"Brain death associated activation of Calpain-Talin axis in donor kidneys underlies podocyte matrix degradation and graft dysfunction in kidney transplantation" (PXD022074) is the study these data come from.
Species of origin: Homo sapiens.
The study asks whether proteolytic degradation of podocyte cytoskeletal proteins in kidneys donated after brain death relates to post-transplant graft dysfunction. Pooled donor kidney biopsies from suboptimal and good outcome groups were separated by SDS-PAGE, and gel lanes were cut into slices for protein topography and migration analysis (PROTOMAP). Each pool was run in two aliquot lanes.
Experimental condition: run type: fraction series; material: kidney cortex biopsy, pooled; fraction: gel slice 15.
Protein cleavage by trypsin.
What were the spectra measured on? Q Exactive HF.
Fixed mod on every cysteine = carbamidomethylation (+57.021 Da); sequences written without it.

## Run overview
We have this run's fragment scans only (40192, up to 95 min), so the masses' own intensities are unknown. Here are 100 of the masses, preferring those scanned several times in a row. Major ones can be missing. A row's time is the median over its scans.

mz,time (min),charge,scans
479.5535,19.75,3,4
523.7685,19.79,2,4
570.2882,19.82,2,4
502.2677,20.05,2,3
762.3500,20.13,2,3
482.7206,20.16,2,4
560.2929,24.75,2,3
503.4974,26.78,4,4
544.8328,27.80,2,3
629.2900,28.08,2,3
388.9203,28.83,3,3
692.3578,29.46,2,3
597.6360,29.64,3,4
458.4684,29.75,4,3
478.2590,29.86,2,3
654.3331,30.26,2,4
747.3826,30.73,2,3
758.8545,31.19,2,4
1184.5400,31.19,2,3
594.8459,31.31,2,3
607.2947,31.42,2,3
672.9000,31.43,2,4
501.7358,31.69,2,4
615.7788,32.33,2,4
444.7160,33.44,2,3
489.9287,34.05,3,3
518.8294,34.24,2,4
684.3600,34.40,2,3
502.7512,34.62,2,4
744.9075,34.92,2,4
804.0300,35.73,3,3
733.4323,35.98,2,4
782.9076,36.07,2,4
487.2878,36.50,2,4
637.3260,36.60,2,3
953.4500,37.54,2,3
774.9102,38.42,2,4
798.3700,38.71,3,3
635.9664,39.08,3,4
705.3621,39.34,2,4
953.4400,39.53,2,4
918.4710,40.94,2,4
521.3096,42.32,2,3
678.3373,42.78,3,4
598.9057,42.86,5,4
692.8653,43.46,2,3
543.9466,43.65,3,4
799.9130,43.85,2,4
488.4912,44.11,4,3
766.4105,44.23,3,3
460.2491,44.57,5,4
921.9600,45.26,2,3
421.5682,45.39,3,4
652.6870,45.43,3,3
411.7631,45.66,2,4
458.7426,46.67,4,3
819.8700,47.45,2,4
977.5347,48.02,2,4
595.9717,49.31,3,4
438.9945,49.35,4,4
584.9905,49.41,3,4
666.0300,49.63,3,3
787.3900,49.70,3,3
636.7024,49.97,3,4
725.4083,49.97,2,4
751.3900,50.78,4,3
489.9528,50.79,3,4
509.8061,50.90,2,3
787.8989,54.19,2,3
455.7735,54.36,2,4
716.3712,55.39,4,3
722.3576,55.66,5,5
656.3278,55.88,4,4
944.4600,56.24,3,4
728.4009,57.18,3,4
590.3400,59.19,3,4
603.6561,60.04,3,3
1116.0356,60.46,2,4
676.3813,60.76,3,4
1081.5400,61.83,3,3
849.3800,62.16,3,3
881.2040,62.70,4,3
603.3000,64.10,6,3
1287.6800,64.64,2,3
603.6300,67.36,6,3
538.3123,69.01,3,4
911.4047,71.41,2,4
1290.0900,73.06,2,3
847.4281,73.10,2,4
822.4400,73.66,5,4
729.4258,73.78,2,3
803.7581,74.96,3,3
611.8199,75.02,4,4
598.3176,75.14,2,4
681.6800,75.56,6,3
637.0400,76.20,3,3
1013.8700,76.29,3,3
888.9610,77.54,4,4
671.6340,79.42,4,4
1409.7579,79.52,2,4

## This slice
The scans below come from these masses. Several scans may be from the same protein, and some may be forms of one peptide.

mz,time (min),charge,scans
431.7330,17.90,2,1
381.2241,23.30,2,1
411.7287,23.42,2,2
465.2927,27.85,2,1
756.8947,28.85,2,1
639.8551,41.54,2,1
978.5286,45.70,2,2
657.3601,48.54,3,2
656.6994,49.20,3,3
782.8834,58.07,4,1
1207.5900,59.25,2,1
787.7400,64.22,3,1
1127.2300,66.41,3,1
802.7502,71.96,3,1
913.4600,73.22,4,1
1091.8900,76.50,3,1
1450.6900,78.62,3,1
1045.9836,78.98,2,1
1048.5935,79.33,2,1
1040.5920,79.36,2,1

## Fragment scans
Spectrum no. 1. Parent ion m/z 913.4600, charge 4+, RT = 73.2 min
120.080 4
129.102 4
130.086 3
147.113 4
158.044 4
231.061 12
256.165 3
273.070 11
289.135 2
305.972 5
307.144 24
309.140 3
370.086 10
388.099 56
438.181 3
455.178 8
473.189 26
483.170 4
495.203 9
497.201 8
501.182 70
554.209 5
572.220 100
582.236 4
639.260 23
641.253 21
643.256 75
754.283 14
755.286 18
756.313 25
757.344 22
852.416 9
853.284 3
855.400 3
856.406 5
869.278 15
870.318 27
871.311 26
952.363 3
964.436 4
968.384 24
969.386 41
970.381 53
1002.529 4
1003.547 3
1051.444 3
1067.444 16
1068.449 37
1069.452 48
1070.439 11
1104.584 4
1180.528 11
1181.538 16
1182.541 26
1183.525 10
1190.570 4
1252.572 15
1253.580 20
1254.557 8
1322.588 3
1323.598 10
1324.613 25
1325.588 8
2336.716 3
Peak identities:
y(1)+	147.113
y(2)+	307.144
y(3)+	438.181
y(4)+	495.203
y(5)+	582.236
y(6)+	639.260
y(7)+	754.283
y(1)-H2O+	129.102
y(1)-NH3+	130.086
y(7)+ 13C	755.286
Top hit: KNDNLLKALQLNELTMDDDTAVLVIDN(deam)GSGMCK with an M+1 precursor (confidence 55%)

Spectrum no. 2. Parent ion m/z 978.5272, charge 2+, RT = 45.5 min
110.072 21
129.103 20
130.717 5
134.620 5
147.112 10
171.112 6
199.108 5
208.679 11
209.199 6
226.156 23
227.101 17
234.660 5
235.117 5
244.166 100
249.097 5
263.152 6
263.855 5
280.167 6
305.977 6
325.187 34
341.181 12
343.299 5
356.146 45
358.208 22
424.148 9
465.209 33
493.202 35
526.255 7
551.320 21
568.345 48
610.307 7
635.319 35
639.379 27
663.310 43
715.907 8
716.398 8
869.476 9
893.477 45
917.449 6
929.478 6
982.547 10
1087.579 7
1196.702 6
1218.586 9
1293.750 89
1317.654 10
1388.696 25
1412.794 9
Peak identities:
y(1)+	147.112
y(2)+	244.166
y(3)+	358.208
y(5)+	568.345
y(6)+	639.379
y(8)+	869.476
y(9)+	982.547
y(11)+	1196.702
y(12)+	1293.750
y(13)++	715.907
y(16)++	893.477
b(2)+	171.112
b(5)+	526.255
b(6)+	663.310
b(10)+	1087.579
b(12)+	1317.654
b(13)+	1388.696
y(1)-H2O+	129.103
y(2)-H2O+	226.156
y(3)-NH3+	341.181
y(5)-NH3+	551.320
y(13)-H2O+	1412.794
a(6)+	635.319
int PT	199.108
int PE	227.101
int HP	235.117
int PLN	325.187
int PEE	356.146
int EHPT	465.209
int PEEH	493.202
Imm-H	110.072
Top hit: VAPEEHPTLLTEAPLNPK (confidence 99%)

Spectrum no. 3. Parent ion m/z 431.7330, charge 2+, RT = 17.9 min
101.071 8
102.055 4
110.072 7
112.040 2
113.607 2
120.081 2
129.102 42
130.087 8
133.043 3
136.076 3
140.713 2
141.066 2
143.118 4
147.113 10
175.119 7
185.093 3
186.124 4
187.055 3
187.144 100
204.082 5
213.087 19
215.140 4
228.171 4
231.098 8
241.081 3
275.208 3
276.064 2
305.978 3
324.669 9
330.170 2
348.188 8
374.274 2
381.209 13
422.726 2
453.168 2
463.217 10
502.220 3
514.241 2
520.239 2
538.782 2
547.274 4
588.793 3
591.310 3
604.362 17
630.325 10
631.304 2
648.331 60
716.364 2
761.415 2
Peak identities:
y(1)+	147.113
y(3)+	348.188
y(4)+	463.217
y(5)+	591.310
y(6)+	648.331
y(6)++	324.669
y(7)+	761.415
y(7)++	381.209
b(2)+	215.140
b(7)+	716.364
y(1)-H2O+	129.102
y(1)-NH3+	130.087
y(6)-H2O+	630.325
y(6)-NH3+	631.304
a(2)+	187.144
p-H2O++	422.726
int GK	186.124
Top hit: TLGKDNSK (confidence 90%)

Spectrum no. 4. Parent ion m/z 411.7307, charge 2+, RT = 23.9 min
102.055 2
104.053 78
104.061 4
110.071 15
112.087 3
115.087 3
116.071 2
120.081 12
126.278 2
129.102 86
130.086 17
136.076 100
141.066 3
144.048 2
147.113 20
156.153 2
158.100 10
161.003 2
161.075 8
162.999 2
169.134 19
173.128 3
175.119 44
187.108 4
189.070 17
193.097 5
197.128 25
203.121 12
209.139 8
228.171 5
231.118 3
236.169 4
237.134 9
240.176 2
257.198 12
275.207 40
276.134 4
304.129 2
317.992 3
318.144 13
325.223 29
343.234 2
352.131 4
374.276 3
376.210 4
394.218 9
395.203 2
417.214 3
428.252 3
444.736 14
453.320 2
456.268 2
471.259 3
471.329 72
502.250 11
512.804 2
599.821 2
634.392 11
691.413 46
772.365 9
Peak identities:
y(1)+	147.113
y(2)+	275.207
y(3)+	374.276
y(4)+	471.329
y(4)++	236.169
y(5)+	634.392
y(6)+	691.413
b(2)+	189.070
b(3)+	352.131
y(1)-H2O+	129.102
y(1)-NH3+	130.086
y(2)-H2O+	257.198
y(4)-H2O+	453.320
a(2)+	161.075
int PV-CO	169.134
int PV	197.128
int VK	228.171
int GYP	318.144
int PVK	325.223
int GYPV	417.214
Imm-M	104.053
Imm-Y	136.076
Top hit: MGYPVKK (confidence 99%)

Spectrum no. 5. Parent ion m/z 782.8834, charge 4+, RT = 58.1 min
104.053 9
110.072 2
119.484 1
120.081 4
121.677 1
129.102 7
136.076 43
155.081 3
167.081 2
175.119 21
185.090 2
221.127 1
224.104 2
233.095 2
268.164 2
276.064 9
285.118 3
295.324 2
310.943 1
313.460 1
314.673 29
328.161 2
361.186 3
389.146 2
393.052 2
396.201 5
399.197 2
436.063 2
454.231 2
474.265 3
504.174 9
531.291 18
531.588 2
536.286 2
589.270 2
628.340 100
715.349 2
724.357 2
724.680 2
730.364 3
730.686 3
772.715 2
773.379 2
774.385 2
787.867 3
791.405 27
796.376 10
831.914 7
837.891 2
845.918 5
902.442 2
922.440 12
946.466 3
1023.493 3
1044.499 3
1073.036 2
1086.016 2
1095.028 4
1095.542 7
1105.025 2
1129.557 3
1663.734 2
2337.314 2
Peak identities:
y(1)+	175.119
y(3)+	361.186
y(4)+	474.265
y(5)+	531.291
y(6)+	628.340
y(6)++	314.673
y(7)+	791.405
y(7)++	396.201
y(8)+	922.440
y(9)+	1023.493
b(2)+	276.064
b(3)+	389.146
b(4)+	504.174
b(9)+	1129.557
b(13)++	796.376
b(14)++	845.918
b(15)++	902.442
y(7)-H2O+	773.379
y(7)-NH3+	774.385
b(12)-H2O++	730.364
b(13)-NH3++	787.867
b(19)-H2O++	1044.499
b(20)-H2O++	1095.028
b(20)-NH3++	1095.542
int PG	155.081
int TM	233.095
int PGI	268.164
int NNV	328.161
int ANNV	399.197
int PGIAD	454.231
Imm-M	104.053
Imm-Y	136.076
Top hit: CDIDIRKDLYANNVLSGGTTMYPGIADR (confidence 99%)

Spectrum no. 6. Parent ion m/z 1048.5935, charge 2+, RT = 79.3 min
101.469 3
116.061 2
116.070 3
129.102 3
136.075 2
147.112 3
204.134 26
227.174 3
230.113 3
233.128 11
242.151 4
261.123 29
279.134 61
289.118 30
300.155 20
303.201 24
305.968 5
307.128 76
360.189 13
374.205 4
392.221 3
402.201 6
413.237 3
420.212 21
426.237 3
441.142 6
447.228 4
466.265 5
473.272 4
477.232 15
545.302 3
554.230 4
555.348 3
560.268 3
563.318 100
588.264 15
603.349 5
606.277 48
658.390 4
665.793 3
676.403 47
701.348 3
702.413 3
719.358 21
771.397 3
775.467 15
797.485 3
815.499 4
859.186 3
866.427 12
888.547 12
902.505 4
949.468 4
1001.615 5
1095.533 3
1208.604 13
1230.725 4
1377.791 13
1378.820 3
Peak identities:
y(1)+	147.112
y(2)+	204.134
y(3)+	303.201
y(4)+	466.265
y(5)+	563.318
y(6)+	676.403
y(7)+	775.467
y(8)+	888.547
b(2)+	307.128
b(3)+	420.212
b(4)+	477.232
b(5)+	606.277
b(6)+	719.358
b(7)+	866.427
b(9)+	1095.533
b(10)+	1208.604
y(1)-H2O+	129.102
b(2)-H2O+	289.118
b(3)-H2O+	402.201
b(5)-H2O+	588.264
b(6)-H2O+	701.348
b(8)-H2O+	949.468
a(1)+	116.070
a(2)+	279.134
a(3)+	392.221
int IL	227.174
int TQ	230.113
int PY-CO	233.128
int QI	242.151
int PY	261.123
int IGE	300.155
int PYV	360.189
int LPY	374.205
int IGEI	413.237
int VLPY	473.272
Imm-Y	136.075
Top hit: (ac)-TYIGEIFTQILVLPYVGK (confidence 90%)

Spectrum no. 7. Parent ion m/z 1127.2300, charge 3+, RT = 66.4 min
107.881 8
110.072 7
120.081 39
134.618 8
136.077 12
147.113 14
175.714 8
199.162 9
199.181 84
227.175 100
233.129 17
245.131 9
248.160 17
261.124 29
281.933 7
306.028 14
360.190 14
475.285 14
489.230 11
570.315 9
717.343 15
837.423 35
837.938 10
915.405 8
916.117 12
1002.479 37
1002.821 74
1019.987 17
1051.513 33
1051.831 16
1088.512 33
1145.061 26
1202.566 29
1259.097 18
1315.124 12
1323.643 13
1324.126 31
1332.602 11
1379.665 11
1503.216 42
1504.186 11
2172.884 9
Peak identities:
y(1)+	147.113
y(2)+	248.160
y(4)+	475.285
y(15)++	837.423
y(18)++	1019.987
y(19)++	1088.512
y(20)++	1145.061
y(21)++	1202.566
y(22)++	1259.097
y(23)++	1323.643
y(26)++	1503.216
y(26)+++	1002.479
y(27)+++	1051.513
b(2)+	227.175
y(23)-NH3++	1315.124
a(2)+	199.181
int PY-CO	233.129
int PY	261.124
int PYV	360.190
int PYVE	489.230
int PYVELD	717.343
Imm-H	110.072
Imm-F	120.081
Imm-Y	136.077
y(26)+++ 13C	1002.821
Top hit: LIFPYVELDLHSYDLGIENRDATNDQVTK with an M+1 precursor (confidence 90%)

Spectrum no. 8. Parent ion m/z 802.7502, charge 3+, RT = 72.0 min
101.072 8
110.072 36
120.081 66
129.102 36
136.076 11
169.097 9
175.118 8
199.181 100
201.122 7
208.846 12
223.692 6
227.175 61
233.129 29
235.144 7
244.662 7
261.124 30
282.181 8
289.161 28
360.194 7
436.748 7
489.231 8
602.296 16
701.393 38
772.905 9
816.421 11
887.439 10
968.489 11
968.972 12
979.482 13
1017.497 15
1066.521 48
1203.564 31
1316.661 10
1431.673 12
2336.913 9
Peak identities:
y(1)+	175.118
y(2)+	289.161
y(6)+	701.393
y(7)+	816.421
y(8)+	979.482
y(9)+	1066.521
y(10)+	1203.564
y(10)++	602.296
y(11)+	1316.661
y(12)+	1431.673
y(16)++	968.489
b(2)+	227.175
a(2)+	199.181
int PY-CO	233.129
int PY	261.124
int PYV	360.194
int PYVE	489.231
Imm-H	110.072
Imm-F	120.081
Imm-Y	136.076
Top hit: LIFPYVELDLHSYDLGIENR (confidence 99%)

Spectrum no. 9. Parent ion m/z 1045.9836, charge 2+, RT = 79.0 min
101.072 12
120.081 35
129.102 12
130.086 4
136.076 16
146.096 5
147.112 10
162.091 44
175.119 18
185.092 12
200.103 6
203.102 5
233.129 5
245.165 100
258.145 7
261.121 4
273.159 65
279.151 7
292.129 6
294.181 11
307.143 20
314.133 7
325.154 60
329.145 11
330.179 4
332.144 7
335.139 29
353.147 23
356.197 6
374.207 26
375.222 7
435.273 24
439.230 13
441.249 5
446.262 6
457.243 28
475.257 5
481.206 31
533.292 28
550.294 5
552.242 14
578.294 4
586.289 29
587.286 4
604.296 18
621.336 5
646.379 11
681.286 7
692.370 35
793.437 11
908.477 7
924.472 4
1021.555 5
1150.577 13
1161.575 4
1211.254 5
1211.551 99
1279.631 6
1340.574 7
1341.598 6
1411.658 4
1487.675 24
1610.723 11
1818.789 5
Peak identities:
y(1)+	147.112
y(3)+	375.222
y(4)+	446.262
y(5)+	533.292
y(6)+	646.379
y(7)+	793.437
y(8)+	908.477
y(9)+	1021.555
y(10)+	1150.577
y(11)+	1279.631
y(14)+	1610.723
b(2)+	353.147
b(3)+	481.206
b(4)+	552.242
b(5)+	681.286
y(1)-H2O+	129.102
y(1)-NH3+	130.086
y(2)-H2O+	258.145
b(2)-H2O+	335.139
a(1)+	162.091
a(2)+	325.154
int QAE	329.145
Imm-Q	101.072
Imm-F	120.081
Imm-Y	136.076
Top hit: (ac)-FYQAEMEELDFISAVEK (confidence 85%)

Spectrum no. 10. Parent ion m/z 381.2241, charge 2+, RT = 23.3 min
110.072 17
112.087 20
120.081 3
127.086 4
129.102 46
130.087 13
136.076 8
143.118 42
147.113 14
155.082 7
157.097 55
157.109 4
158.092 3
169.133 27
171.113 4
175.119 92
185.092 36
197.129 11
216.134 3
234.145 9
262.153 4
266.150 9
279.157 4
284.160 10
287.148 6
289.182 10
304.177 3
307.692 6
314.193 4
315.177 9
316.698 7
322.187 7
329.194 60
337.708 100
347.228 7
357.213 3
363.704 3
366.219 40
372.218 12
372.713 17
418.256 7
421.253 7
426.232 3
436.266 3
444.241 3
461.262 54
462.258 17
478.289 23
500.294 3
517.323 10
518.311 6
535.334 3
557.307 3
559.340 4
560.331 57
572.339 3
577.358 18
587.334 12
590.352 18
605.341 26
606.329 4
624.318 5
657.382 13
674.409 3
Peak identities:
y(1)+	175.119
y(2)+	262.153
y(3)+	418.256
b(2)+	216.134
b(5)+	500.294
b(6)+	587.334
y(1)-H2O+	157.109
y(1)-NH3+	158.092
p-H2O++	372.218
p-NH3++	372.713
Imm-R-NH3	112.087
Top hit: KSAGRSR (confidence 85%); or SKAGRSR (confidence 5%)
These differ by one swap of neighbours.

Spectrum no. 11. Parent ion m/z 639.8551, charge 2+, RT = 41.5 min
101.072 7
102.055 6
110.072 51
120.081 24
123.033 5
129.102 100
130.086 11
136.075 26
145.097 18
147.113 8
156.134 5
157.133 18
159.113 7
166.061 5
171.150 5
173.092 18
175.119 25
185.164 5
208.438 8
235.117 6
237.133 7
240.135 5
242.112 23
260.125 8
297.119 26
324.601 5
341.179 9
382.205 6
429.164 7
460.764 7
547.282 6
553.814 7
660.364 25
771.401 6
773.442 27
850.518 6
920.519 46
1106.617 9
Peak identities:
y(1)+	175.119
y(4)+	547.282
y(5)+	660.364
y(6)+	773.442
y(7)+	920.519
y(7)++	460.764
y(9)+	1106.617
y(9)++	553.814
b(2)+	173.092
b(3)+	260.125
b(3)-H2O+	242.112
b(4)-H2O+	341.179
a(2)+	145.097
Imm-E	102.055
Imm-F	120.081
Top hit: TASVFLLEKDR (confidence 99%)

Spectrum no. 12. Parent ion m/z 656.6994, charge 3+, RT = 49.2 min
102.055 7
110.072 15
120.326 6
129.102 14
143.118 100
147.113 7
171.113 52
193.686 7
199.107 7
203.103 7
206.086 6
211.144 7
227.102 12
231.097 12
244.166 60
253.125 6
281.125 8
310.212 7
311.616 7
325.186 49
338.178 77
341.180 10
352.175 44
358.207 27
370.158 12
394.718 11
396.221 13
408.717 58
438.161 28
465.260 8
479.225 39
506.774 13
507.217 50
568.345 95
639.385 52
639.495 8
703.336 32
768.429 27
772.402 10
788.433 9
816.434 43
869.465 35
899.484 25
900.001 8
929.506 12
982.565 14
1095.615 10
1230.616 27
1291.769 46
Peak identities:
y(1)+	147.113
y(2)+	244.166
y(3)+	358.207
y(5)+	568.345
y(6)+	639.385
y(7)+	768.429
y(8)+	869.465
y(9)+	982.565
y(16)++	899.484
b(2)+	171.113
y(1)-H2O+	129.102
y(3)-NH3+	341.180
a(2)+	143.118
int PE-CO	199.107
int TE-CO	203.103
int PI	211.144
int PE	227.102
int TE	231.097
int PLN	325.186
Imm-E	102.055
Imm-H	110.072
Top hit: VAPEEHPILLTEAPLNPK (confidence 99%)

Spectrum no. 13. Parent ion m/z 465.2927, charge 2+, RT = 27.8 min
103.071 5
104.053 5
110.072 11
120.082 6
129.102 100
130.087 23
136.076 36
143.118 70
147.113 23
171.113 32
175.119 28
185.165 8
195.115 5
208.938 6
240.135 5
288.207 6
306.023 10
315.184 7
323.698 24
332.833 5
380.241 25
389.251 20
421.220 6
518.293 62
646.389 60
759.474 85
Peak identities:
y(1)+	175.119
y(3)+	389.251
y(4)+	518.293
y(5)+	646.389
y(5)++	323.698
y(6)+	759.474
y(6)++	380.241
b(2)+	171.113
y(5)-NH3++	315.184
a(2)+	143.118
Top hit: AVLKETLR (confidence 99%)

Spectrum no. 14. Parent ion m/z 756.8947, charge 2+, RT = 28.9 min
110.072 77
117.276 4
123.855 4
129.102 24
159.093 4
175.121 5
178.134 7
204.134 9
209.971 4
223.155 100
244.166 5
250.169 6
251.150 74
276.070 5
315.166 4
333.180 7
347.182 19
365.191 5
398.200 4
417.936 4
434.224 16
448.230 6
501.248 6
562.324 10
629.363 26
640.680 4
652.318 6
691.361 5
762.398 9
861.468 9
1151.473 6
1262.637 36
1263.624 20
Peak identities:
y(2)+	204.134
y(3)+	333.180
y(4)+	434.224
y(5)+	562.324
y(6)+	691.361
y(7)+	762.398
y(8)+	861.468
y(11)+	1262.637
b(2)+	251.150
b(3)+	365.191
b(5)+	652.318
y(1)-H2O+	129.102
y(3)-H2O+	315.166
b(3)-H2O+	347.182
b(4)-H2O+	448.230
a(2)+	223.155
int NTWV	501.248
Imm-H	110.072
Imm-W	159.093
Top hit: HINTWVAEKTEGK (confidence 99%)

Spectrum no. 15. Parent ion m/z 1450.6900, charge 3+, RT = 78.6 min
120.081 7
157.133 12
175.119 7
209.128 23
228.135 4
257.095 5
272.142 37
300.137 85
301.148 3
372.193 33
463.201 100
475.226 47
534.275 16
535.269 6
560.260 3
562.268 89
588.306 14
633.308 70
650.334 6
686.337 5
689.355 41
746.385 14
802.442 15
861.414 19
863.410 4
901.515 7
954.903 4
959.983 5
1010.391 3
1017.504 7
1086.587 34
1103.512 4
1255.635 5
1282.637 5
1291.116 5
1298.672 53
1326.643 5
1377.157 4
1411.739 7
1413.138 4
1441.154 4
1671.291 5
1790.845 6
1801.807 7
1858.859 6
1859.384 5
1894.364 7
Peak identities:
y(1)+	175.119
y(4)+	475.226
y(5)+	588.306
y(6)+	689.355
y(7)+	802.442
y(8)+	901.515
y(10)+	1086.587
y(12)+	1298.672
y(13)+	1411.739
y(17)++	959.983
y(34)++	1859.384
b(2)+	300.137
b(3)+	463.201
b(4)+	562.268
b(5)+	633.308
b(6)+	746.385
b(7)+	861.414
a(2)+	272.142
a(4)+	534.275
int QV	228.135
Imm-F	120.081
Top hit: (+26)-LCYVALDFENEM(ox)ATAASSSSLEKSYELPDGQVITIGNER (confidence 40%)

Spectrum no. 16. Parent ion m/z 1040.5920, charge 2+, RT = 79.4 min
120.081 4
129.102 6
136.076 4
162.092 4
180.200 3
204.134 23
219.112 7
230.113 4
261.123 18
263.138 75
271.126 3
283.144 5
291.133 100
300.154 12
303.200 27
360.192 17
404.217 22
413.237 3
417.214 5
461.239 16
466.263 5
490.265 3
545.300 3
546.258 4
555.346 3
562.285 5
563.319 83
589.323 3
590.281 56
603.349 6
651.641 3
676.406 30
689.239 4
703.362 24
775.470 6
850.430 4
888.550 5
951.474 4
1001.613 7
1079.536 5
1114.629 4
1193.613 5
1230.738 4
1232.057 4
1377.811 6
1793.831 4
Relative to scan 6, the neutral mass is about 16.00 Da lighter. Recurring here: that scan's y(2)+, y(3)+, y(4)+, y(5)+, y(6)+, y(7)+ and y(8)+. Moved by the same mass: that scan's b(2)+ to 291.133, b(3)+ to 404.217, b(4)+ to 461.239, b(5)+ to 590.281, b(6)+ to 703.362.
Peak identities:
y(2)+	204.134
y(3)+	303.200
y(4)+	466.263
y(5)+	563.319
y(6)+	676.406
y(7)+	775.470
y(8)+	888.550
y(11)+	1230.738
y(12)+	1377.811
b(2)+	291.133
b(3)+	404.217
b(4)+	461.239
b(5)+	590.281
b(6)+	703.362
b(7)+	850.430
b(8)+	951.474
b(9)+	1079.536
y(1)-H2O+	129.102
a(2)+	263.138
a(5)+	562.285
int TQ	230.113
int PY	261.123
int IGE	300.154
int PYV	360.192
int IGEI	413.237
int PYVG	417.214
int IFTQ	490.265
Imm-F	120.081
Imm-Y	136.076
Top hit: (+26)-TYIGEIFTQILVLPYVGK (confidence 90%)

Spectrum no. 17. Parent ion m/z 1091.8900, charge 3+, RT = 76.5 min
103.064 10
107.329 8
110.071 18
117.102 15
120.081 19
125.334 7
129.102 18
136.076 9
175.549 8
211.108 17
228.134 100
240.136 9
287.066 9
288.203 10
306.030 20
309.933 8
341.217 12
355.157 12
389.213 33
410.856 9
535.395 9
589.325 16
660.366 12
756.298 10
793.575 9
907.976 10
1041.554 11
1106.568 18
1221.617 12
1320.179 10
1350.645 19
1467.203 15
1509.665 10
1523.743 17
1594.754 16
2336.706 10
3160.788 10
Peak identities:
y(3)+	389.213
y(5)+	589.325
y(6)+	660.366
y(10)+	1106.568
y(11)+	1221.617
y(12)+	1350.645
y(14)+	1594.754
y(26)++	1467.203
y(27)++	1523.743
b(2)+	228.134
b(3)+	341.217
y(1)-H2O+	129.102
b(2)-NH3+	211.108
int PQE	355.157
Imm-H	110.071
Imm-F	120.081
Imm-Y	136.076
Top hit: VQLSGPQEAEKYVLHMIEDGEIFASINQK (confidence 90%)

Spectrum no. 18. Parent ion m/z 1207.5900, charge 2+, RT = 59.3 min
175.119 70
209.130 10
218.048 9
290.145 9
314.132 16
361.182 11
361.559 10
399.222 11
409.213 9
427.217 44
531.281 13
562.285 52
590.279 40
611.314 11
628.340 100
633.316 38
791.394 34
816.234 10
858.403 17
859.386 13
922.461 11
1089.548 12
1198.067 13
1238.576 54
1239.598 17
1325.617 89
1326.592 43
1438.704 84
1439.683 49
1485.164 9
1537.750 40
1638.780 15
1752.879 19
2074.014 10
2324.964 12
Peak identities:
y(1)+	175.119
y(2)+	290.145
y(3)+	361.182
y(5)+	531.281
y(6)+	628.340
y(7)+	791.394
b(3)+	399.222
b(4)+	562.285
b(5)+	633.316
y(6)-NH3+	611.314
y(11)-H2O++	590.279
Top hit: (ac)-KDLYANNVLSGGTTM(ox)YPGIADR (confidence 30%)

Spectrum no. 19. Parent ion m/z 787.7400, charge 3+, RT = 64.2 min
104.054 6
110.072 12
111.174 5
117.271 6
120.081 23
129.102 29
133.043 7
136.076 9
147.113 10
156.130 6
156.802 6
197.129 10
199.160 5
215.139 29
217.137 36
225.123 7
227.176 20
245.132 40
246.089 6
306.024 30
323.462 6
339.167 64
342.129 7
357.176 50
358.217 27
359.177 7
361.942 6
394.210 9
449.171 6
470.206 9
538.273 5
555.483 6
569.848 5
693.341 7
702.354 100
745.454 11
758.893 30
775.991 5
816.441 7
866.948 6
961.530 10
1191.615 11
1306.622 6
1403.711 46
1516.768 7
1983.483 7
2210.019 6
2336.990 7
Peak identities:
y(1)+	147.113
y(6)+	745.454
y(8)+	961.530
y(10)+	1191.615
y(11)+	1306.622
y(12)+	1403.711
y(12)++	702.354
y(13)+	1516.768
y(13)++	758.893
b(3)+	357.176
y(1)-H2O+	129.102
y(12)-H2O++	693.341
b(2)-H2O+	225.123
b(3)-H2O+	339.167
b(4)-H2O+	470.206
a(2)+	215.139
int MI-CO	217.137
int II	227.176
int MI	245.132
int NM	246.089
int PDE	342.129
int MII	358.217
int LNM	359.177
Imm-M	104.054
Top hit: ELNMIIMLPDETTDLRTVEK (confidence 90%)

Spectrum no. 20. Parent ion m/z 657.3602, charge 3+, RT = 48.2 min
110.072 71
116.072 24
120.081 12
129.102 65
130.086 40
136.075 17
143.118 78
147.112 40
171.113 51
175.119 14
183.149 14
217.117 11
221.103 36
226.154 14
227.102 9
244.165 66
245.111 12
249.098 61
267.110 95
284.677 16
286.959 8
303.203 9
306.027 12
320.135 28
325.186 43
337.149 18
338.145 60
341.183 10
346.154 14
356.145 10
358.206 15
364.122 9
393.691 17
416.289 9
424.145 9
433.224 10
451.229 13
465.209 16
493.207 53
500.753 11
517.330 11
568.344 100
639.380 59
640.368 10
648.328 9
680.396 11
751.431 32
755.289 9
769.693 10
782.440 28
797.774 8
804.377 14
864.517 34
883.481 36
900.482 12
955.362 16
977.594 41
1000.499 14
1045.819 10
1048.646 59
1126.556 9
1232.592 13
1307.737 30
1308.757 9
Against scan 2, this peptide measures about 14.02 Da heavier. Shared peaks include that scan's b(2)+, y(1)+, y(2)+, y(3)+, y(5)+ and y(6)+. Shifted by that mass, divided by the ion's charge: scan 2's y(8)+ to 883.481, y(16)++ to 900.482.
Peak identities:
y(1)+	147.112
y(2)+	244.165
y(3)+	358.206
y(5)+	568.344
y(5)++	284.677
y(6)+	639.380
y(7)+	782.440
y(8)+	883.481
y(12)+	1307.737
y(16)++	900.482
b(2)+	171.113
y(1)-H2O+	129.102
y(1)-NH3+	130.086
y(2)-H2O+	226.154
y(3)-NH3+	341.183
a(2)+	143.118
int PLN	325.186
int PEE	356.145
int EHPT	465.209
Imm-H	110.072
Top hit: VAPEEHPTLLTE(me)APLNPK (confidence 90%)

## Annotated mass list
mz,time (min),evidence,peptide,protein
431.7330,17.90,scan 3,TLGKDNSK,SERPINB6
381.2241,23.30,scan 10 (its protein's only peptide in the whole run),KSAGRSR,MAGEB3 (rests on one peptide)
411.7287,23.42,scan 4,MGYPVKK,MRPS35
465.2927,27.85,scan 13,AVLKETLR,CYP27A1
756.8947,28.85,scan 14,HINTWVAEKTEGK,SERPINB6
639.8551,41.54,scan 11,TASVFLLEKDR,THOC3
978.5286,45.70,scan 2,VAPEEHPTLLTEAPLNPK,ACTA2 (or a close relative)
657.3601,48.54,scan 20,VAPEEHPTLLTE(me)APLNPK,ACTA2 (or a close relative)
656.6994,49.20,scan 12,VAPEEHPILLTEAPLNPK,POTEE (or a close relative)
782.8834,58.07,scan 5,CDIDIRKDLYANNVLSGGTTMYPGIADR,ACTA2 (or a close relative)
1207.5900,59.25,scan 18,(ac)-KDLYANNVLSGGTTM(ox)YPGIADR (only a guess),"ACTA2 (or a close relative), if the peptide is right"
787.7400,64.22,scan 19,ELNMIIMLPDETTDLRTVEK,SERPINB6
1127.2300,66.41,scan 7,LIFPYVELDLHSYDLGIENRDATNDQVTK with an M+1 precursor,IDH1
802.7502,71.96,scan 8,LIFPYVELDLHSYDLGIENR,IDH1
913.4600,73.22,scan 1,KNDNLLKALQLNELTMDDDTAVLVIDN(deam)GSGMCK with an M+1 precursor (uncertain),"POTEE (or a close relative), if the peptide is right"
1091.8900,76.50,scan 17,VQLSGPQEAEKYVLHMIEDGEIFASINQK,COPS3
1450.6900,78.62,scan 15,(+26)-LCYVALDFENEM(ox)ATAASSSSLEKSYELPDGQVITIGNER (only a guess),"ACTA2 (or a close relative), if the peptide is right"
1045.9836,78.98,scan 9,(ac)-FYQAEMEELDFISAVEK,SERPINB6
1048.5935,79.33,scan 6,(ac)-TYIGEIFTQILVLPYVGK,SERPINB6
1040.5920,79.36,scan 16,(+26)-TYIGEIFTQILVLPYVGK,SERPINB6

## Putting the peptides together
- Scans 2, 5 and 20: 2 peptides of Actin, aortic smooth muscle (ACTA2, P62736). These scans cover residues 98-115 and 287-314 of its 377 residues. Each could also come from a close relative. Scans 15 and 18 may belong here too.
- Scans 3, 6, 9, 14, 16 and 19: 5 peptides of Serpin B6 (SERPINB6, P35237). These scans cover residues 18-25, 113-129, 133-145 and 209-246 of its 376 residues.
- Scans 7 and 8: 2 peptides of Isocitrate dehydrogenase [NADP] cytoplasmic (IDH1, O75874). These scans cover residues 30-58 of its 414 residues.